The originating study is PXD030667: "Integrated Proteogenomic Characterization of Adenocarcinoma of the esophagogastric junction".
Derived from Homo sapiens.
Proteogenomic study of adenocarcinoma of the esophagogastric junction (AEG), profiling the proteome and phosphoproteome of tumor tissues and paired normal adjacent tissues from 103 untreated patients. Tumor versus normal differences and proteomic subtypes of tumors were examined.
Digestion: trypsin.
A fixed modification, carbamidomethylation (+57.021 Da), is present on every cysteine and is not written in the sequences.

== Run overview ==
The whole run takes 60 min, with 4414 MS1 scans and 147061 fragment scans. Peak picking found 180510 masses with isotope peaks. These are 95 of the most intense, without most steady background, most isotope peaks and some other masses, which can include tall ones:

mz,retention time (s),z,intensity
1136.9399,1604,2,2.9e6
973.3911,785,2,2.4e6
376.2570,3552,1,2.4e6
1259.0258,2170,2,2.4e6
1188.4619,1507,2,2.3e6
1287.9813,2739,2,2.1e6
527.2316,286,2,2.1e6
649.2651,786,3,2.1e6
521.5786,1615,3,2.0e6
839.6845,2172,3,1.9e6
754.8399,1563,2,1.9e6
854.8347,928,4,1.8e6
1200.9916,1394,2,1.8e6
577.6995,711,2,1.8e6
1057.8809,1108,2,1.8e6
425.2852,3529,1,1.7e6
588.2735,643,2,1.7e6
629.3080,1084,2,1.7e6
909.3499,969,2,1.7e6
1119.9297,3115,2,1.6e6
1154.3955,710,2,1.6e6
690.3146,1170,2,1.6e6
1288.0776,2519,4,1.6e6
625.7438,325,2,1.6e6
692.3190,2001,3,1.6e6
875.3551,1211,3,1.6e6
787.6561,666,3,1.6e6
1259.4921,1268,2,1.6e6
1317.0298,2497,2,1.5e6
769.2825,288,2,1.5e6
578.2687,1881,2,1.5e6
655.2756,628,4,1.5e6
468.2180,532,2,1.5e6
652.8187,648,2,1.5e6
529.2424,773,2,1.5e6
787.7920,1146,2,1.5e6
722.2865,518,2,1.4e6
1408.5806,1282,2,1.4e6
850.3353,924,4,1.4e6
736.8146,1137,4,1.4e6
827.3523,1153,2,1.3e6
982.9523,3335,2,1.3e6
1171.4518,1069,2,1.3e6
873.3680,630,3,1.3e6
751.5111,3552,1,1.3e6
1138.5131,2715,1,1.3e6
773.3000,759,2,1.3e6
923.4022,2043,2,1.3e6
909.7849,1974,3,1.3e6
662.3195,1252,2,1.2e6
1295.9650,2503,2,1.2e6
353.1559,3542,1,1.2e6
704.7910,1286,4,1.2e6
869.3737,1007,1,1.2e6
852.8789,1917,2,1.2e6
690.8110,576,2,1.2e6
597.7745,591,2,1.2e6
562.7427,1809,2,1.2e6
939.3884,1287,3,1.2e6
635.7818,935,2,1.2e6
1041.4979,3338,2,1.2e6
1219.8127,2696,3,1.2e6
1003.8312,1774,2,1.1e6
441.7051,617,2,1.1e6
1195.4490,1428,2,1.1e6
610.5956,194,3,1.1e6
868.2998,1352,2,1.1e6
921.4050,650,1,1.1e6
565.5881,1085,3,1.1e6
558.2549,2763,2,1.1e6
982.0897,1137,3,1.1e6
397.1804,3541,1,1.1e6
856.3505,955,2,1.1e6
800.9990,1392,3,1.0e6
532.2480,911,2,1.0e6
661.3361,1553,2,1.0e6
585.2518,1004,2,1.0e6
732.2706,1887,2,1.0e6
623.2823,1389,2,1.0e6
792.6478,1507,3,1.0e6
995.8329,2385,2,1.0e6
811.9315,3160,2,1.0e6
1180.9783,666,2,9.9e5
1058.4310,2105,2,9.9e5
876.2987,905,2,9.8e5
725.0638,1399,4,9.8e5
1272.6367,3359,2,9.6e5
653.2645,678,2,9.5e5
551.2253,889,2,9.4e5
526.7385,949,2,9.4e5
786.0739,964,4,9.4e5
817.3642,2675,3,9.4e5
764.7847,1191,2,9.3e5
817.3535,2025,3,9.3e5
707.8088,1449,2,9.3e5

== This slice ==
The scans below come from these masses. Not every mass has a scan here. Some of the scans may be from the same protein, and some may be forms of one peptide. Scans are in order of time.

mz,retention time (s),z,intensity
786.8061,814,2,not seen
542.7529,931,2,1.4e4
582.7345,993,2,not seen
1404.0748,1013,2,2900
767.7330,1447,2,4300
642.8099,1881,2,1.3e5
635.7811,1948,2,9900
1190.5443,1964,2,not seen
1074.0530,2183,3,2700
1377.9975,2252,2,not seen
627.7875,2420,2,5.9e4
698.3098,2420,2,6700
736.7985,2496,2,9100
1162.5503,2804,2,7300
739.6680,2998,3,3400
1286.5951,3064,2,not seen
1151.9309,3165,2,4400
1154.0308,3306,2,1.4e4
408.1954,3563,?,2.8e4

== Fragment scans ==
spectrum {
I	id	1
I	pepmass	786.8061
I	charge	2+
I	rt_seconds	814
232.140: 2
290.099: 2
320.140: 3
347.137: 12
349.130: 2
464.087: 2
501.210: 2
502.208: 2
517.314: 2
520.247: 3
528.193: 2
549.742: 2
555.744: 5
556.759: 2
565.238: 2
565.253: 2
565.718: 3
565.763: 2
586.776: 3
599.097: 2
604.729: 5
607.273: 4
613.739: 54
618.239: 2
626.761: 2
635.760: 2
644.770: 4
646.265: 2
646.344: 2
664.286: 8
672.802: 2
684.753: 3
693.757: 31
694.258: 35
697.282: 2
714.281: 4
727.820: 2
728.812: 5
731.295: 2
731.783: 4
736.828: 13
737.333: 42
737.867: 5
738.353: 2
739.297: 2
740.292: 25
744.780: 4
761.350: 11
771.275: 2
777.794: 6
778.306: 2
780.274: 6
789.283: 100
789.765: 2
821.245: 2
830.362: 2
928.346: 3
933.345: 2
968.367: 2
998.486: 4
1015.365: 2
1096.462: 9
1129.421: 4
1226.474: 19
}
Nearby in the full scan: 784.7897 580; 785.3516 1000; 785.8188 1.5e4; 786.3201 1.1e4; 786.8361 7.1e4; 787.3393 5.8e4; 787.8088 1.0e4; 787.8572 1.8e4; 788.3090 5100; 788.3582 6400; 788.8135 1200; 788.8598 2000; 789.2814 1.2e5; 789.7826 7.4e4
Top candidate: SVCPGGSS[Phospho]PGSSSGGGR (high)
Peaks accounted for: 232.140 (y2), 347.137 (b3), 501.210 (b5), 520.247 (y6), 528.193 (y12-NH3++), 604.729 (y14-H2O++), 607.273 (y7), 613.739 (y14++), 644.770 (y15-H3PO4++), 684.753 (y15-H2O++), 693.757 (y15++), 694.258 (y15++ 13C), 714.281 (b8-H3PO4), 761.350 (y9), 777.794 (precursor-H2O++), 830.362 (y10-H3PO4), 928.346 (y10), 1015.365 (y11), 1129.421 (y13), 1226.474 (y14)

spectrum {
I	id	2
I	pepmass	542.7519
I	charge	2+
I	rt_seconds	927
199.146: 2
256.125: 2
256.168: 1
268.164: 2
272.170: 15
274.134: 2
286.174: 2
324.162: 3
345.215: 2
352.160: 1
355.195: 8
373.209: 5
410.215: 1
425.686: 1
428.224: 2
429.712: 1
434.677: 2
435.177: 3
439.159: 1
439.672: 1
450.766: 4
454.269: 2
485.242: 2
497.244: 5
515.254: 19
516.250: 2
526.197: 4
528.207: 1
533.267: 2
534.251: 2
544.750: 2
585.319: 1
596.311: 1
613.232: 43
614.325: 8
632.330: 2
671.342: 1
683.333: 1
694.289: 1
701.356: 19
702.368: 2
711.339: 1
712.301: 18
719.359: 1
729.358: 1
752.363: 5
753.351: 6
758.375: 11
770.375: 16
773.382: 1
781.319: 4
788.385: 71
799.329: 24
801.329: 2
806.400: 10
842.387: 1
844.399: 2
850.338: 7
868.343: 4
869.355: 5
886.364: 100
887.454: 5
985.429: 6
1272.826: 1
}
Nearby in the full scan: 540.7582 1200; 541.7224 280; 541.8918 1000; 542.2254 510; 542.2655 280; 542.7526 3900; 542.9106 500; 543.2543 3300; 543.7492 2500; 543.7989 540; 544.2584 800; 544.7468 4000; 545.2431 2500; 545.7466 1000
Top candidate: VVSSVSSS[Phospho]PR (high)
Peaks accounted for: 199.146 (b2), 268.164 (b3-H2O), 272.170 (y2), 286.174 (b3), 355.195 (b4-H2O), 373.209 (b4), 428.224 (y4-H3PO4), 434.677 (y8-H2O++), 435.177 (y8-NH3++), 454.269 (b5-H2O), 515.254 (y5-H3PO4), 526.197 (y4), 613.232 (y5), 614.325 (y6-H3PO4), 694.289 (y6-H2O), 701.356 (y7-H3PO4), 712.301 (y6), 781.319 (y7-H2O), 788.385 (y8-H3PO4), 799.329 (y7), 868.343 (y8-H2O), 886.364 (y8), 887.454 (y9-H3PO4), 985.429 (y9)

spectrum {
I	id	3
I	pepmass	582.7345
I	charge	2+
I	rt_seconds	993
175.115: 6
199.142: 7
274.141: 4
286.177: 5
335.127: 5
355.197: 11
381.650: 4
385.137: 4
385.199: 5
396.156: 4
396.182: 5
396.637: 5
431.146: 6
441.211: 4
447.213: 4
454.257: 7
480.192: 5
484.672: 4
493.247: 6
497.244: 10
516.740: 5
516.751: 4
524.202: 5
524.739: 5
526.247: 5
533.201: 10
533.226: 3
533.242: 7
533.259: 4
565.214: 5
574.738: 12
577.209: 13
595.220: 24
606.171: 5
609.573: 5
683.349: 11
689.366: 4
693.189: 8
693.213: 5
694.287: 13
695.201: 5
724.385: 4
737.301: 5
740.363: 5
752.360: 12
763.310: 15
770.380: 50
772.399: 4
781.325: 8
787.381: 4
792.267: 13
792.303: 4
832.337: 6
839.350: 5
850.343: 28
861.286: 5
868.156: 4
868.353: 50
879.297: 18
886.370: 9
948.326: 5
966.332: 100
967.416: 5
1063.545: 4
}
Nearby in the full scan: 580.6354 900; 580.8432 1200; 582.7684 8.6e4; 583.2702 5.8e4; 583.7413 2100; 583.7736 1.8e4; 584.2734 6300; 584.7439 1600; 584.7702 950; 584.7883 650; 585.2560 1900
Compared with scan 2, this peptide measures about 79.97 Da heavier. Recurring here: scan 2's b2 and b3. Moved by the same mass: that scan's y4 to 606.171, y5 to 693.189, y6 to 792.267, y7 to 879.297, y8 to 966.332.
Top candidate: VVSSVSS[Phospho]S[Phospho]PR (moderate); else VVSSVS[Phospho]SS[Phospho]PR (very low); else VVSSVS[Phospho]S[Phospho]SPR (very low)
Peaks accounted for, taking the likeliest candidate: 199.142 (b2), 274.141 (internal VSS), 286.177 (b3), 355.197 (b4-H2O), 396.637 (y6++), 431.146 (y7-H2O++), 524.202 (y9-H2O++), 533.201 (y9++), 595.220 (y5-H3PO4), 606.171 (y4), 693.189 (y5), 694.287 (y6-H3PO4), 781.325 (y7-H3PO4), 792.267 (y6), 861.286 (y7-H2O), 868.353 (y8-H3PO4), 879.297 (y7), 948.326 (y8-H2O), 966.332 (y8), 967.416 (y9-H3PO4)

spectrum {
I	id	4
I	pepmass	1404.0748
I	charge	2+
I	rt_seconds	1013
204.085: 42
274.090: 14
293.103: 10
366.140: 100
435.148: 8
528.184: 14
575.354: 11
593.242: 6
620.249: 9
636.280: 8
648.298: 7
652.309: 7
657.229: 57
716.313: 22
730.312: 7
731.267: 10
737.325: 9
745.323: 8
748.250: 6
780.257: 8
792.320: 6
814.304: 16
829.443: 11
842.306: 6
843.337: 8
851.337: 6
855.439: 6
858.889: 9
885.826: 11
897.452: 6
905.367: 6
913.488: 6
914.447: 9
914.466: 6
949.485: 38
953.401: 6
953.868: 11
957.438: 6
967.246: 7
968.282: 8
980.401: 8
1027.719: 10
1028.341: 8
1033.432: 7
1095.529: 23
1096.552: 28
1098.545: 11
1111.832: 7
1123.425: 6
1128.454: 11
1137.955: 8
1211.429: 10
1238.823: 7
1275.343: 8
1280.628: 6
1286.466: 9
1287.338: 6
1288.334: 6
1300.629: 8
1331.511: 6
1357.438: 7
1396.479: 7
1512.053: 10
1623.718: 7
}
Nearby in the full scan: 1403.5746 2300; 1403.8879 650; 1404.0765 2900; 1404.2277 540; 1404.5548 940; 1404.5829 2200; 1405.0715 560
Top candidate: unassigned

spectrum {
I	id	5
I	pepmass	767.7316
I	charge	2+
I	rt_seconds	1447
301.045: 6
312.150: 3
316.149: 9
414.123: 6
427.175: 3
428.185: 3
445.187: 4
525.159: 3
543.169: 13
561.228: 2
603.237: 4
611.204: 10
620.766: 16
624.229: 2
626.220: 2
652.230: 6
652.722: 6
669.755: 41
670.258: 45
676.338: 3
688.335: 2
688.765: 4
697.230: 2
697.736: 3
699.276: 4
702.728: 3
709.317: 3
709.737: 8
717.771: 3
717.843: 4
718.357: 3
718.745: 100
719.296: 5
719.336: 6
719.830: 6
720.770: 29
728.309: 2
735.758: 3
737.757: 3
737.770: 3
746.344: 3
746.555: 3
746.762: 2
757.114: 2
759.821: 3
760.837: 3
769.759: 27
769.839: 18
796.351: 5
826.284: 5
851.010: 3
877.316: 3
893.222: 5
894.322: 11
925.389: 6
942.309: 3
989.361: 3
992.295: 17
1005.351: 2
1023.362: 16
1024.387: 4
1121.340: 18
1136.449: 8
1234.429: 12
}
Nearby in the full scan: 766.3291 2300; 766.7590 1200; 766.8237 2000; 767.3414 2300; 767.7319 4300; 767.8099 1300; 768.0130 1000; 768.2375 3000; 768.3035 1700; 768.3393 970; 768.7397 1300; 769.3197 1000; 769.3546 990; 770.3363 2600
Top candidate: AKS[Phospho]EDS[Phospho]DVELS[Phospho]D (high)
Peaks accounted for: 301.045 (y2), 316.149 (y3-H3PO4), 414.123 (y3), 445.187 (y4-H3PO4), 525.159 (y4-H2O), 543.169 (y4), 611.204 (b5), 624.229 (y5-H2O), 652.230 (b11-H3PO4++), 718.745 (precursor-H3PO4++), 826.284 (y7-H3PO4), 893.222 (b7), 894.322 (b8-H3PO4), 992.295 (b8), 1023.362 (b9-H3PO4), 1121.340 (b9), 1136.449 (b10-H3PO4), 1234.429 (b10)

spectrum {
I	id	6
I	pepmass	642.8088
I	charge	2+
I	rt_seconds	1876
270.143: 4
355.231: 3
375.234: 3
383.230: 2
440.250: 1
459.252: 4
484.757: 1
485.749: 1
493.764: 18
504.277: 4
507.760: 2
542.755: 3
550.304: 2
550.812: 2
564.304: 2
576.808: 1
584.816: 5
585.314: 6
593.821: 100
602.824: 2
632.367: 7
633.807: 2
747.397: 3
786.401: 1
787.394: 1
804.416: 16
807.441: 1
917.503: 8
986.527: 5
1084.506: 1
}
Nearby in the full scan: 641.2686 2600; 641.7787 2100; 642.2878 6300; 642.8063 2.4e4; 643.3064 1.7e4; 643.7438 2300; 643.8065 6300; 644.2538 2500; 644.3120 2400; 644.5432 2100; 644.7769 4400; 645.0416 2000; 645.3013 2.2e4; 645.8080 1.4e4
Top candidate: SLS[Phospho]LGDKEISR (very high)
Peaks accounted for: 270.143 (b3-H3PO4), 375.234 (y3), 383.230 (b4-H3PO4), 440.250 (b5-H3PO4), 459.252 (y8++), 493.764 (y9-H3PO4++), 504.277 (y4), 542.755 (y9++), 550.304 (y10-H3PO4++), 593.821 (precursor-H3PO4++), 632.367 (y5), 633.807 (precursor-H2O++), 747.397 (y6), 786.401 (y7-H2O), 787.394 (y7-NH3), 804.416 (y7), 917.503 (y8), 986.527 (y9-H3PO4), 1084.506 (y9)

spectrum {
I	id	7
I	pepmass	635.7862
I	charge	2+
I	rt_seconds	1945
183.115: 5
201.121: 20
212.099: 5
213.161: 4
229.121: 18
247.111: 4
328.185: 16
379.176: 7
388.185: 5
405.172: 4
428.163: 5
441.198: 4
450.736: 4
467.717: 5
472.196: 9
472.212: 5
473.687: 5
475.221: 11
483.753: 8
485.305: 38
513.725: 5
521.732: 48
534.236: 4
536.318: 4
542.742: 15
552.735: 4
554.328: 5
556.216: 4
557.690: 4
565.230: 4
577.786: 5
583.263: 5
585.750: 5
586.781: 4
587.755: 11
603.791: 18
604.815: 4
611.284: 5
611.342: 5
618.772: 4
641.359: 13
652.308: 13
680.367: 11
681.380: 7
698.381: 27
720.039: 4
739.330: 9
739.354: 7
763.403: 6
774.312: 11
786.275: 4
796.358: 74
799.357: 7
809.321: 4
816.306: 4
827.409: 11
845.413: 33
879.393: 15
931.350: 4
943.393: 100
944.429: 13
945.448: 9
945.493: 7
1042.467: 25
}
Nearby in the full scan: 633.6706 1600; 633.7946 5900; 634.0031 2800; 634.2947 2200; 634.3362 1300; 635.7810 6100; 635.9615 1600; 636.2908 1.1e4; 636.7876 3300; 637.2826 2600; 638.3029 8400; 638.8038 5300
Top candidate: DLVM[Oxidation]GSS[Phospho]PQLK (very high)
Peaks accounted for: 201.121 (a2), 213.161 (internal LV), 229.121 (b2), 247.111 (internal VM[Oxidation]), 328.185 (b3), 472.196 (y8++), 475.221 (b4), 485.305 (y4), 521.732 (y9++), 554.328 (y5-H3PO4), 603.791 (precursor-CH4SO++), 641.359 (y6-H3PO4), 652.308 (y5), 698.381 (y7-H3PO4), 739.330 (y6), 786.275 (b7), 796.358 (y7), 845.413 (y8-H3PO4), 879.393 (y8-CH4SO), 943.393 (y8), 1042.467 (y9)

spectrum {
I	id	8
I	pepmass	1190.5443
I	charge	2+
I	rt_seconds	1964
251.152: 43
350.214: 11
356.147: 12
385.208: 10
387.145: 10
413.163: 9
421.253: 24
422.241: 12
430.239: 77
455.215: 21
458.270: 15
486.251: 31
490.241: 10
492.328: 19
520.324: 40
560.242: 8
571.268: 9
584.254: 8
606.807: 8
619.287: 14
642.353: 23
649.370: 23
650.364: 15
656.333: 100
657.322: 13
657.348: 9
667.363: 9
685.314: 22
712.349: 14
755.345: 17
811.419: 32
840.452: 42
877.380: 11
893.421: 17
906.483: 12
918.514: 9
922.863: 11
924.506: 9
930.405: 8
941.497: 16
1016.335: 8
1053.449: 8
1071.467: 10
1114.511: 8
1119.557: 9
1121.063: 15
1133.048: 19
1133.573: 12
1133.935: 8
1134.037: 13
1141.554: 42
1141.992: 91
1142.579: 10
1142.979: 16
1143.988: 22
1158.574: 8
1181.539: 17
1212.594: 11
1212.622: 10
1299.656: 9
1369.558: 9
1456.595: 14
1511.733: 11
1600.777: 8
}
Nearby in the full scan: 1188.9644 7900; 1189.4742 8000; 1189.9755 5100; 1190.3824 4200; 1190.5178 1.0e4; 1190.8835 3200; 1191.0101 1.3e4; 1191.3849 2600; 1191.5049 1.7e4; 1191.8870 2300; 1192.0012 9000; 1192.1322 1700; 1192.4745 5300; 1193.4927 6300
Top candidate: EKVEPEVLSTDTQTS[Phospho]PEPGTR (moderate); else EKVEPEVLSTDT[Phospho]QTSPEPGTR (very low); else EKVEPEVLST[Phospho]DTQTSPEPGTR (very low)
Peaks accounted for, taking the likeliest candidate: 430.239 (y4), 455.215 (internal VEPE), 486.251 (b4), 656.333 (y6), 712.349 (b6), 811.419 (b7), 906.483 (b8-H2O), 924.506 (b8), 1053.449 (y19-NH3++), 1141.554 (precursor-H3PO4++), 1181.539 (precursor-H2O++), 1369.558 (y12), 1456.595 (y13)

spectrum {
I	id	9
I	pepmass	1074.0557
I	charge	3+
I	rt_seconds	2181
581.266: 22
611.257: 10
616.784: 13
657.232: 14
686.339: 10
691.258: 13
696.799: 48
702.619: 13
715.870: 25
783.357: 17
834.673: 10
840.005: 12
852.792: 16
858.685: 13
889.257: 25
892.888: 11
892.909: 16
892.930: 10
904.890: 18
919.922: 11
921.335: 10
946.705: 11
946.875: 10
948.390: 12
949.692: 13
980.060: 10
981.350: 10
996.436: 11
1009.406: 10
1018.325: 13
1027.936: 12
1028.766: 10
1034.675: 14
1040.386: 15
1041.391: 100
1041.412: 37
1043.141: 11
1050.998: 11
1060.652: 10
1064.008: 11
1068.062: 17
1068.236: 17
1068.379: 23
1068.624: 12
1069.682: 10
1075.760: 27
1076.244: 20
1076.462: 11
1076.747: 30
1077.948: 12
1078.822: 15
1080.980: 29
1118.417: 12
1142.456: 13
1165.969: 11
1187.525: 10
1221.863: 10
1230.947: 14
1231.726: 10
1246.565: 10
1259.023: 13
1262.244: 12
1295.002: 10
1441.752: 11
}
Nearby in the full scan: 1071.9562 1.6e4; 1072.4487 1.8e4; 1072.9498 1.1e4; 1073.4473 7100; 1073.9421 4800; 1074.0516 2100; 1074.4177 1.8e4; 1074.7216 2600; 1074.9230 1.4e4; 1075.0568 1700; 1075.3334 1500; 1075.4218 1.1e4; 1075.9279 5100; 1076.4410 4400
Top candidate: YDWS[Phospho]GAEES[Phospho]DDENAVCAAQNCQRPCK (low); else Y[Phospho]DWSGAEES[Phospho]DDENAVCAAQNCQRPCK (very low)
Peaks accounted for, taking the likeliest candidate: 581.266 (y9++), 616.784 (y10++), 696.799 (y11++), 1009.406 (y17-H2O++), 1018.325 (b8), 1041.391 (precursor-H3PO4+++), 1068.062 (precursor-H2O+++), 1068.379 (precursor-NH3+++), 1230.947 (y20++), 1295.002 (y22++)

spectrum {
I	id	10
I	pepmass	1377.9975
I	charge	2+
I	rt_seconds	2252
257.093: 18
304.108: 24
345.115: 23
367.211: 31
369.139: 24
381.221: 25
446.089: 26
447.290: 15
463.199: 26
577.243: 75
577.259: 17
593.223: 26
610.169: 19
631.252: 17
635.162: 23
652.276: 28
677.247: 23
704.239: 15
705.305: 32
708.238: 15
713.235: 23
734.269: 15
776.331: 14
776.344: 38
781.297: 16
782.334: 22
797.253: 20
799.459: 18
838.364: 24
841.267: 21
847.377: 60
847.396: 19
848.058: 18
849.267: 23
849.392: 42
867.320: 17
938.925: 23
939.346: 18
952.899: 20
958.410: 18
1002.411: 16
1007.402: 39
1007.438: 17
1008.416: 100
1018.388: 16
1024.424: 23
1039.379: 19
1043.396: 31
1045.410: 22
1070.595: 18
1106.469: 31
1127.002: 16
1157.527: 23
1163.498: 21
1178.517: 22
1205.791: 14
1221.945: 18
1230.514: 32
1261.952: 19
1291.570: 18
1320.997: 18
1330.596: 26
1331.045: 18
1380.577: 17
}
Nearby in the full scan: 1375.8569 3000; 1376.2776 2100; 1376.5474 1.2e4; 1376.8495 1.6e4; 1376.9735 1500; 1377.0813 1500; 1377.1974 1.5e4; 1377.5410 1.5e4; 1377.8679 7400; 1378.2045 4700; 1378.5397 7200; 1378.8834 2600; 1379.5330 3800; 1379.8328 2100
Top candidate: YDWSGAEES[Phospho]DDENAVCAAQNCQR (moderate); else YDWS[Phospho]GAEESDDENAVCAAQNCQR (very low)
Peaks accounted for, taking the likeliest candidate: 463.199 (y3), 577.259 (y4), 705.305 (y5), 776.344 (y6), 847.377 (y7), 1007.402 (y8), 1106.469 (y9), 1291.570 (y11)

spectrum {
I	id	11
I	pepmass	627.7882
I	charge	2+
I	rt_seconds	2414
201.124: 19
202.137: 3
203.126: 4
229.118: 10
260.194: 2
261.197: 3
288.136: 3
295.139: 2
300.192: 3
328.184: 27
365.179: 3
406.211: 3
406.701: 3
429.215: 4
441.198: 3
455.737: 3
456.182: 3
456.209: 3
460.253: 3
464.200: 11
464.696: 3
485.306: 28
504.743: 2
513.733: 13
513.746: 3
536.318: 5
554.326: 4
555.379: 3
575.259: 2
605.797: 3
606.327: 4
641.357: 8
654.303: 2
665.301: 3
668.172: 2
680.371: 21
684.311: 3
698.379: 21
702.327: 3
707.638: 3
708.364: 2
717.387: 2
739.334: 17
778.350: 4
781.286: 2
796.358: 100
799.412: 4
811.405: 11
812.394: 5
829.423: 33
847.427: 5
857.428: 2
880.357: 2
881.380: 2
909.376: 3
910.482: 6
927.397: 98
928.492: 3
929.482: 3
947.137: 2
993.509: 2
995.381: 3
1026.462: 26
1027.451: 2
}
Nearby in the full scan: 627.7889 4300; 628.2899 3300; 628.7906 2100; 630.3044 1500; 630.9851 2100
Compared with scan 7, this peptide measures about 16.00 Da lighter. Shared peaks include that scan's b2, b3, y4, y6 and y7. Shifted by that mass, divided by the ion's charge: scan 7's y8 to 927.397, y8++ to 464.200, y9 to 1026.462, y9++ to 513.733.
Top candidate: DLVMGSS[Phospho]PQLK (high)
Peaks accounted for: 201.124 (a2), 229.118 (b2), 260.194 (y2), 288.136 (internal VMG), 300.192 (a3), 328.184 (b3), 464.200 (y8++), 485.306 (y4), 513.733 (y9++), 554.326 (y5-H3PO4), 641.357 (y6-H3PO4), 698.379 (y7-H3PO4), 739.334 (y6), 778.350 (y7-H2O), 796.358 (y7), 829.423 (y8-H3PO4), 909.376 (y8-H2O), 927.397 (y8), 928.492 (y9-H3PO4), 995.381 (b9), 1026.462 (y9)

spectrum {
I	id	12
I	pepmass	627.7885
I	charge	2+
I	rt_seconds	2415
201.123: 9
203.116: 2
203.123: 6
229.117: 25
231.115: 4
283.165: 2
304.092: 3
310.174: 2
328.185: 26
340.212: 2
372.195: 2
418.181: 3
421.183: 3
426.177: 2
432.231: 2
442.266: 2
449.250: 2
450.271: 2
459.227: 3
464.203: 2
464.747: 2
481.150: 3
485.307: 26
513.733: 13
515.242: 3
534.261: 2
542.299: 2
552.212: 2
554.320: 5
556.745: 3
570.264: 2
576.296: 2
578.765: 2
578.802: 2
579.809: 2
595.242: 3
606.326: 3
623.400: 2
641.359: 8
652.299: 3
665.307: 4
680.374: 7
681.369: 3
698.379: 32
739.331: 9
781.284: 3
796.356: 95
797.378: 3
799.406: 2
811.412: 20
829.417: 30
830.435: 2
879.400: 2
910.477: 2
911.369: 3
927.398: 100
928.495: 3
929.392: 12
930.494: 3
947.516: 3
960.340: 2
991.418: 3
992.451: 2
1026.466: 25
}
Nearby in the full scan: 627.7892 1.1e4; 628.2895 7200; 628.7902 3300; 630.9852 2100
The same precursor as scan 11 and at about the same time. Shared peaks include that scan's b3, y4, y6, y7, y8, y8++, y9 and y9++.
Top candidate: DLVMGSS[Phospho]PQLK (very high)
Peaks accounted for: 201.123 (a2), 229.117 (b2), 231.115 (internal VM), 310.174 (b3-H2O), 328.185 (b3), 459.227 (b4), 464.203 (y8++), 464.747 (y9-H3PO4++), 485.307 (y4), 513.733 (y9++), 554.320 (y5-H3PO4), 578.802 (precursor-H3PO4++), 641.359 (y6-H3PO4), 652.299 (y5), 698.379 (y7-H3PO4), 739.331 (y6), 796.356 (y7), 829.417 (y8-H3PO4), 927.398 (y8), 928.495 (y9-H3PO4), 1026.466 (y9)

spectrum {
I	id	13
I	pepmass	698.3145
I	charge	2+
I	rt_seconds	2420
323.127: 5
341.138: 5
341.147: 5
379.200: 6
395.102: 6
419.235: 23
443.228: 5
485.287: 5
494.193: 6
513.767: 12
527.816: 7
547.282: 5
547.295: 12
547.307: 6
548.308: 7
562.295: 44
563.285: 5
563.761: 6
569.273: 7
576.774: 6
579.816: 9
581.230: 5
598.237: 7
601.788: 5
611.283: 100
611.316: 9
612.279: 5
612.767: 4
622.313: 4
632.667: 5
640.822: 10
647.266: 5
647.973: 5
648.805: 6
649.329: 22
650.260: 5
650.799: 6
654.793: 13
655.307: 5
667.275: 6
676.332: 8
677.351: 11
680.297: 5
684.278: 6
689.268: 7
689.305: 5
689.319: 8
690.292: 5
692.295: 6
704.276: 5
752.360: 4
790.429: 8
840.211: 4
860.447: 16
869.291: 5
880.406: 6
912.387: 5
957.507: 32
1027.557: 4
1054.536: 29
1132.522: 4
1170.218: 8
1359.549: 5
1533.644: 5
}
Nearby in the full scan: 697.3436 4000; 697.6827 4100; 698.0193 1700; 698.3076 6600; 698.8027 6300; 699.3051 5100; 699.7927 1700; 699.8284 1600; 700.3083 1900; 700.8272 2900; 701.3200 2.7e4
Top candidate: SSPS[Phospho]PALEQPFR (very high)
Peaks accounted for: 341.147 (b4-H3PO4), 419.235 (y3), 513.767 (y9-H3PO4++), 547.295 (y4), 562.295 (y10-H3PO4++), 611.283 (y10++), 622.313 (b7-H3PO4), 649.329 (precursor-H3PO4++), 654.793 (y11++), 676.332 (y5), 689.319 (precursor-H2O++), 860.447 (y7), 957.507 (y8)

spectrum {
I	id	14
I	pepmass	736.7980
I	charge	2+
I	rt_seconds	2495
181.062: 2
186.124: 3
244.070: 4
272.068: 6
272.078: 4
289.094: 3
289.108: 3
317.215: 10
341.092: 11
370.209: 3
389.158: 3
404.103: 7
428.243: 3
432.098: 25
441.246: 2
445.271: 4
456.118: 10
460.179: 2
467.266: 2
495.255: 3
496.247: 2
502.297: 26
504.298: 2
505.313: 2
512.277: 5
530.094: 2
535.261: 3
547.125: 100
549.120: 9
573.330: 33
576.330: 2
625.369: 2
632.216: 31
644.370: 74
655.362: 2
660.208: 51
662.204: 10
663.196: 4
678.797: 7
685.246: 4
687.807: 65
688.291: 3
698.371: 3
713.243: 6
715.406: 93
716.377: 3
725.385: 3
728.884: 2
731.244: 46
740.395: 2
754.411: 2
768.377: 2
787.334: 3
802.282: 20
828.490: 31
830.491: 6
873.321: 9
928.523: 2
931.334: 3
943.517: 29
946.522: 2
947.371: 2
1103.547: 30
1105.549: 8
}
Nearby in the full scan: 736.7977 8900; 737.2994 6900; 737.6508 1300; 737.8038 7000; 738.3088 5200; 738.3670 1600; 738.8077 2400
Top candidate: [Acetyl]-S[Phospho]CCDLAAAGQLGK (very high)
Peaks accounted for: 186.124 (y2-H2O), 272.068 (b2-H3PO4), 317.215 (y3), 370.209 (internal AGQL), 432.098 (b3-H3PO4), 445.271 (y4), 502.297 (y5), 547.125 (b4-H3PO4), 573.330 (y6), 644.370 (y7), 660.208 (b5-H3PO4), 687.807 (precursor-H3PO4++), 715.406 (y8), 731.244 (b6-H3PO4), 802.282 (b7-H3PO4), 828.490 (y9), 873.321 (b8-H3PO4), 943.517 (y10), 1103.547 (y11)

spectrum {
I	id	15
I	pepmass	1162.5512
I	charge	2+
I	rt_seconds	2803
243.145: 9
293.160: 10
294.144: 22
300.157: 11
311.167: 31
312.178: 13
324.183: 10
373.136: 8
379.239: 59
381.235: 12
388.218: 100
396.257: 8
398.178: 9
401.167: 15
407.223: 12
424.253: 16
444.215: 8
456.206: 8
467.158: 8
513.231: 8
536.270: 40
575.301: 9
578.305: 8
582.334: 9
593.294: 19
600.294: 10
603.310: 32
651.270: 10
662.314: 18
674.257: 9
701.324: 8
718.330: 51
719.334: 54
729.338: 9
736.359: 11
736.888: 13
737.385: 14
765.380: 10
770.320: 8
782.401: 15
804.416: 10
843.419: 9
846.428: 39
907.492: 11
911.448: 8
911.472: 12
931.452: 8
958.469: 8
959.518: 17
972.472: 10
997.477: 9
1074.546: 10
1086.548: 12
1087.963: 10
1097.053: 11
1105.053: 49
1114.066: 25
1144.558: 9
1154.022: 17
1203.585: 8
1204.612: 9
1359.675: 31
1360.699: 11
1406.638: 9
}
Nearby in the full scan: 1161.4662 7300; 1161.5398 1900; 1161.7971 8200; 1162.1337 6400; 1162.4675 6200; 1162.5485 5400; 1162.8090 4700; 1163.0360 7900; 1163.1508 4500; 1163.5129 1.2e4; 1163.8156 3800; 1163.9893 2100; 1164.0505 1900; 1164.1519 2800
Top candidate: QLS[Phospho]LEGSGLGVEDLKDNTPSGK (high); else QLSLEGS[Phospho]GLGVEDLKDNTPSGK (very low)
Peaks accounted for, taking the likeliest candidate: 300.157 (internal LEG), 311.167 (b3-H3PO4), 388.218 (y4), 401.167 (internal GVED), 424.253 (b4-H3PO4), 593.294 (y11-H2O++), 603.310 (y6), 651.270 (b5), 701.324 (y7-NH3), 718.330 (y7), 736.888 (y14++), 737.385 (y14++ 13C), 765.380 (y15++), 846.428 (y8), 958.469 (y19++), 959.518 (y9), 1074.546 (y10), 1154.022 (precursor-NH3++), 1203.585 (y11), 1359.675 (y13)

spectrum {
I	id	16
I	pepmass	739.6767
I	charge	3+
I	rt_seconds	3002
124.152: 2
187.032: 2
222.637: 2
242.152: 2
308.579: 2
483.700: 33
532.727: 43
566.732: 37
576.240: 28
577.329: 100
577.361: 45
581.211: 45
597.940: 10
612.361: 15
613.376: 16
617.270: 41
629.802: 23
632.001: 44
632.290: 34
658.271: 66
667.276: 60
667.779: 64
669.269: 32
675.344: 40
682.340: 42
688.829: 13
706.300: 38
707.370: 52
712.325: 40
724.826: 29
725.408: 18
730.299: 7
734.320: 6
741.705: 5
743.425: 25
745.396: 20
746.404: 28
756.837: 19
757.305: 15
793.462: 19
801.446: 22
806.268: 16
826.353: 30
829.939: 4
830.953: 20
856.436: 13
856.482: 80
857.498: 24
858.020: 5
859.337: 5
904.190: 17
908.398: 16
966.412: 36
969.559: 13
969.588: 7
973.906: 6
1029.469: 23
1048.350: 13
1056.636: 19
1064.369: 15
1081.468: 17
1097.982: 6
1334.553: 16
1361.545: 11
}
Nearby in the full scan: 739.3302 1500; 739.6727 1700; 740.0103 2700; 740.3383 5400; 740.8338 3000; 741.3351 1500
Top candidate: T[Phospho]SNSQHGNSAPSLLMPLPGTK (very low); else TS[Phospho]NSQHGNSAPSLLMPLPGTK (very low); else TSNS[Phospho]QHGNSAPSLLMPLPGTK (very low); else TSNSQHGNS[Phospho]APSLLMPLPGTK (very low)
Peaks accounted for, taking the likeliest candidate: 483.700 (b10-H3PO4++), 577.329 (y11++), 581.211 (b11++), 612.361 (y6), 632.290 (b13-H3PO4++), 688.829 (b14-H3PO4++), 725.408 (y7-H2O), 743.425 (y7), 856.482 (y8), 908.398 (b17++), 966.412 (b10-H3PO4), 969.588 (y9), 1064.369 (b10), 1361.545 (b13)

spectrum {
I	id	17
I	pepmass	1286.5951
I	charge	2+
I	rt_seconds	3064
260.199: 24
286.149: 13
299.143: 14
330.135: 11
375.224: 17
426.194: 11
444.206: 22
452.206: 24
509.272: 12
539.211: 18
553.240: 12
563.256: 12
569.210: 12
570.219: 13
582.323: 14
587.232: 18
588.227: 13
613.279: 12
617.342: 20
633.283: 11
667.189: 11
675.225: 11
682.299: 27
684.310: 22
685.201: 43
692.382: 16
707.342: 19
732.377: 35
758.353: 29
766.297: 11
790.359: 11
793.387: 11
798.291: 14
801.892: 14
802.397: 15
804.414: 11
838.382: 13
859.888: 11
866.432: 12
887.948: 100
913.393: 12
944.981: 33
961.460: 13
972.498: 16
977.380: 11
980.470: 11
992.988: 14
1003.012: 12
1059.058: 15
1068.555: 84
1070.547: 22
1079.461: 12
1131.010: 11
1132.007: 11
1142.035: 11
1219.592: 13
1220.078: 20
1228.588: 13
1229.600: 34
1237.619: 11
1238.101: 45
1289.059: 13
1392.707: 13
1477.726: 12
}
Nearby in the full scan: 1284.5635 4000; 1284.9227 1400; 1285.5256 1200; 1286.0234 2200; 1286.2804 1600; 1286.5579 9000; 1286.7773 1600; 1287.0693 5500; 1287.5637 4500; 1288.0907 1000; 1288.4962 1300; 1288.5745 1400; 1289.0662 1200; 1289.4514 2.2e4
Top candidate: S[Phospho]DSSLDLPTVSGQHPPAADIEDLK (moderate); else SDSS[Phospho]LDLPTVSGQHPPAADIEDLK (very low); else SDS[Phospho]SLDLPTVSGQHPPAADIEDLK (very low)
Peaks accounted for, taking the likeliest candidate: 260.199 (y2), 375.224 (y3), 587.232 (b6-H3PO4), 617.342 (y5), 667.189 (b6-H2O), 685.201 (b6), 732.377 (y6), 798.291 (b7), 887.948 (y17++), 992.988 (y19-H2O++), 1068.555 (y10), 1237.619 (precursor-H3PO4++), 1477.726 (y14)

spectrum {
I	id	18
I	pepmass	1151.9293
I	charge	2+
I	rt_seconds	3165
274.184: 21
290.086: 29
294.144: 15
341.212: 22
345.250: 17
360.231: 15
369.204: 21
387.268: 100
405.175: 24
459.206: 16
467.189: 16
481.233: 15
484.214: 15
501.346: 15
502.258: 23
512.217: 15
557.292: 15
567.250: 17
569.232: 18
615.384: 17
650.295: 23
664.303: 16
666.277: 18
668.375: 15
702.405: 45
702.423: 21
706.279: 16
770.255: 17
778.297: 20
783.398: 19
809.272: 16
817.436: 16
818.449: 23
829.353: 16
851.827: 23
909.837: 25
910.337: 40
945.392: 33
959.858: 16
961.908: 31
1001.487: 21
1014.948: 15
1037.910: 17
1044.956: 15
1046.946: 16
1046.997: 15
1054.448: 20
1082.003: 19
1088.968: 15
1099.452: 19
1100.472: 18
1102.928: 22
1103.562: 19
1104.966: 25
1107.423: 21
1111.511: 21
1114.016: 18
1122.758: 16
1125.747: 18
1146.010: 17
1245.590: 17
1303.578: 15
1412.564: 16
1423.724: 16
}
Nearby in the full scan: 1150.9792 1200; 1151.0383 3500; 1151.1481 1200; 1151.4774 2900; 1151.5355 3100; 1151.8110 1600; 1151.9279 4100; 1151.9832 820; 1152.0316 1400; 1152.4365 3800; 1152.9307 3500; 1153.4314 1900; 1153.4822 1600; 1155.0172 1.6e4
Top candidate: LSSVMCDS[Phospho]DES[Phospho]DDSDILVR (moderate); else LS[Phospho]SVMCDSDES[Phospho]DDSDILVR (very low); else LSS[Phospho]VMCDSDES[Phospho]DDSDILVR (very low)
Peaks accounted for, taking the likeliest candidate: 274.184 (y2), 369.204 (b4-H2O), 387.268 (y3), 405.175 (internal SSVM), 615.384 (y5), 702.423 (y6), 817.436 (y7), 909.837 (y15-H3PO4++), 910.337 (y15-H3PO4++ 13C), 1001.487 (y9-H3PO4), 1099.452 (y9), 1102.928 (precursor-H3PO4++), 1412.564 (y12-H3PO4)

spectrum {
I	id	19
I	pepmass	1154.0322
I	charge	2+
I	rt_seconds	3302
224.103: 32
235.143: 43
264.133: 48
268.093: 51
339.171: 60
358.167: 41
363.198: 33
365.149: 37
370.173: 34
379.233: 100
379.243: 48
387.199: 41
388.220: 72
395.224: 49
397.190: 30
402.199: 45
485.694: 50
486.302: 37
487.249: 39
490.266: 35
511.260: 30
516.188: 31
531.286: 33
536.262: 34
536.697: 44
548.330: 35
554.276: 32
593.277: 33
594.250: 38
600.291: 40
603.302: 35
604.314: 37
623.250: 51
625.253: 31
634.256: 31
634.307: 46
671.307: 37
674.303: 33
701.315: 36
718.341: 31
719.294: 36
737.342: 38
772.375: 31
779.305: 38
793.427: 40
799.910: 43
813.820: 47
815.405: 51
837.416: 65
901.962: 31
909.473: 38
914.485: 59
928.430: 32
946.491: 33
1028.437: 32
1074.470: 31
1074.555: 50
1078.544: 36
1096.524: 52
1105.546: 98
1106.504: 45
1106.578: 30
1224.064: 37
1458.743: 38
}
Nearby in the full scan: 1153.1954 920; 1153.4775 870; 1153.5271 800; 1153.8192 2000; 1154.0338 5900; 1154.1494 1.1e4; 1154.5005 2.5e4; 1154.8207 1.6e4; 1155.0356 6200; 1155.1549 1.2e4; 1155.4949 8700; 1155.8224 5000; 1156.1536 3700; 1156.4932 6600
Compared with scan 15, this peptide measures about 17.04 Da lighter. Recurring here: that scan's y4, y6, y7 and y10.
Top candidate: [Gln->pyro-Glu]-QLS[Phospho]LEGSGLGVEDLKDNTPSGK (moderate); else [Gln->pyro-Glu]-QLSLEGS[Phospho]GLGVEDLKDNTPSGK (very low)
Peaks accounted for, taking the likeliest candidate: 388.220 (y4), 536.262 (b5-H3PO4), 603.302 (y6), 634.256 (b5), 701.315 (y7-NH3), 718.341 (y7), 737.342 (b8-H3PO4), 799.910 (y16-H2O++), 837.416 (y17++), 1074.555 (y10)

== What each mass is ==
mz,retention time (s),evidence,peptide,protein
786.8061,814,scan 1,SVCPGGSS[Phospho]PGSSSGGGR,SOWAHC
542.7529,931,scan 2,VVSSVSSS[Phospho]PR,KDM5A
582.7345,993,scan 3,VVSSVSS[Phospho]S[Phospho]PR (site uncertain),KDM5A
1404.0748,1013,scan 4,unknown,-
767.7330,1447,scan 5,AKS[Phospho]EDS[Phospho]DVELS[Phospho]D,ZMYM4
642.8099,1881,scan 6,SLS[Phospho]LGDKEISR,SYNRG
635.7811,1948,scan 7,DLVM[Oxidation]GSS[Phospho]PQLK,SOWAHC
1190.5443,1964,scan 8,EKVEPEVLSTDTQTS[Phospho]PEPGTR (site uncertain),KDM5A
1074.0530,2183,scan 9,YDWS[Phospho]GAEES[Phospho]DDENAVCAAQNCQRPCK (only a guess),"KDM5A, if the peptide is right"
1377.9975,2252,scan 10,YDWSGAEES[Phospho]DDENAVCAAQNCQR (site uncertain),KDM5A
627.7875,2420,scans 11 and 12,DLVMGSS[Phospho]PQLK,SOWAHC
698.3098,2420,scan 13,SSPS[Phospho]PALEQPFR,SYNRG
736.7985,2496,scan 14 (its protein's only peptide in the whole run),[Acetyl]-S[Phospho]CCDLAAAGQLGK,NCDN (rests on one peptide)
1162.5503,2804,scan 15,QLS[Phospho]LEGSGLGVEDLKDNTPSGK (site uncertain),SYNRG
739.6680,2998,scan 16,T[Phospho]SNSQHGNSAPSLLMPLPGTK (site uncertain),SYNRG
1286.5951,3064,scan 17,S[Phospho]DSSLDLPTVSGQHPPAADIEDLK (site uncertain),SYNRG
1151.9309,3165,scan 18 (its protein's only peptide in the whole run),LSSVMCDS[Phospho]DES[Phospho]DDSDILVR (site uncertain),CCDC82 (rests on one peptide)
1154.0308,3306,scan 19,[Gln->pyro-Glu]-QLS[Phospho]LEGSGLGVEDLKDNTPSGK (site uncertain),SYNRG
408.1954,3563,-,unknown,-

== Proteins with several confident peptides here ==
- Scans 1, 7, 11 and 12: 2 peptides of Ankyrin repeat domain-containing protein SOWAHC (SOWAHC, Q53LP3). These scans cover residues 207-217 and 219-235 of its 525 residues.
- Scans 2, 3, 8 and 10: 3 peptides of Lysine-specific demethylase 5A (KDM5A, P29375). These scans cover residues 190-210, 1324-1333 and 1595-1617 of its 1690 residues. Scan 9 may belong here too.
- Scans 6, 13, 15, 16, 17 and 19: 5 peptides of Synergin gamma (SYNRG, Q9UMZ2). These scans cover residues 486-506, 750-771, 852-875 and 1073-1095 of its 1314 residues.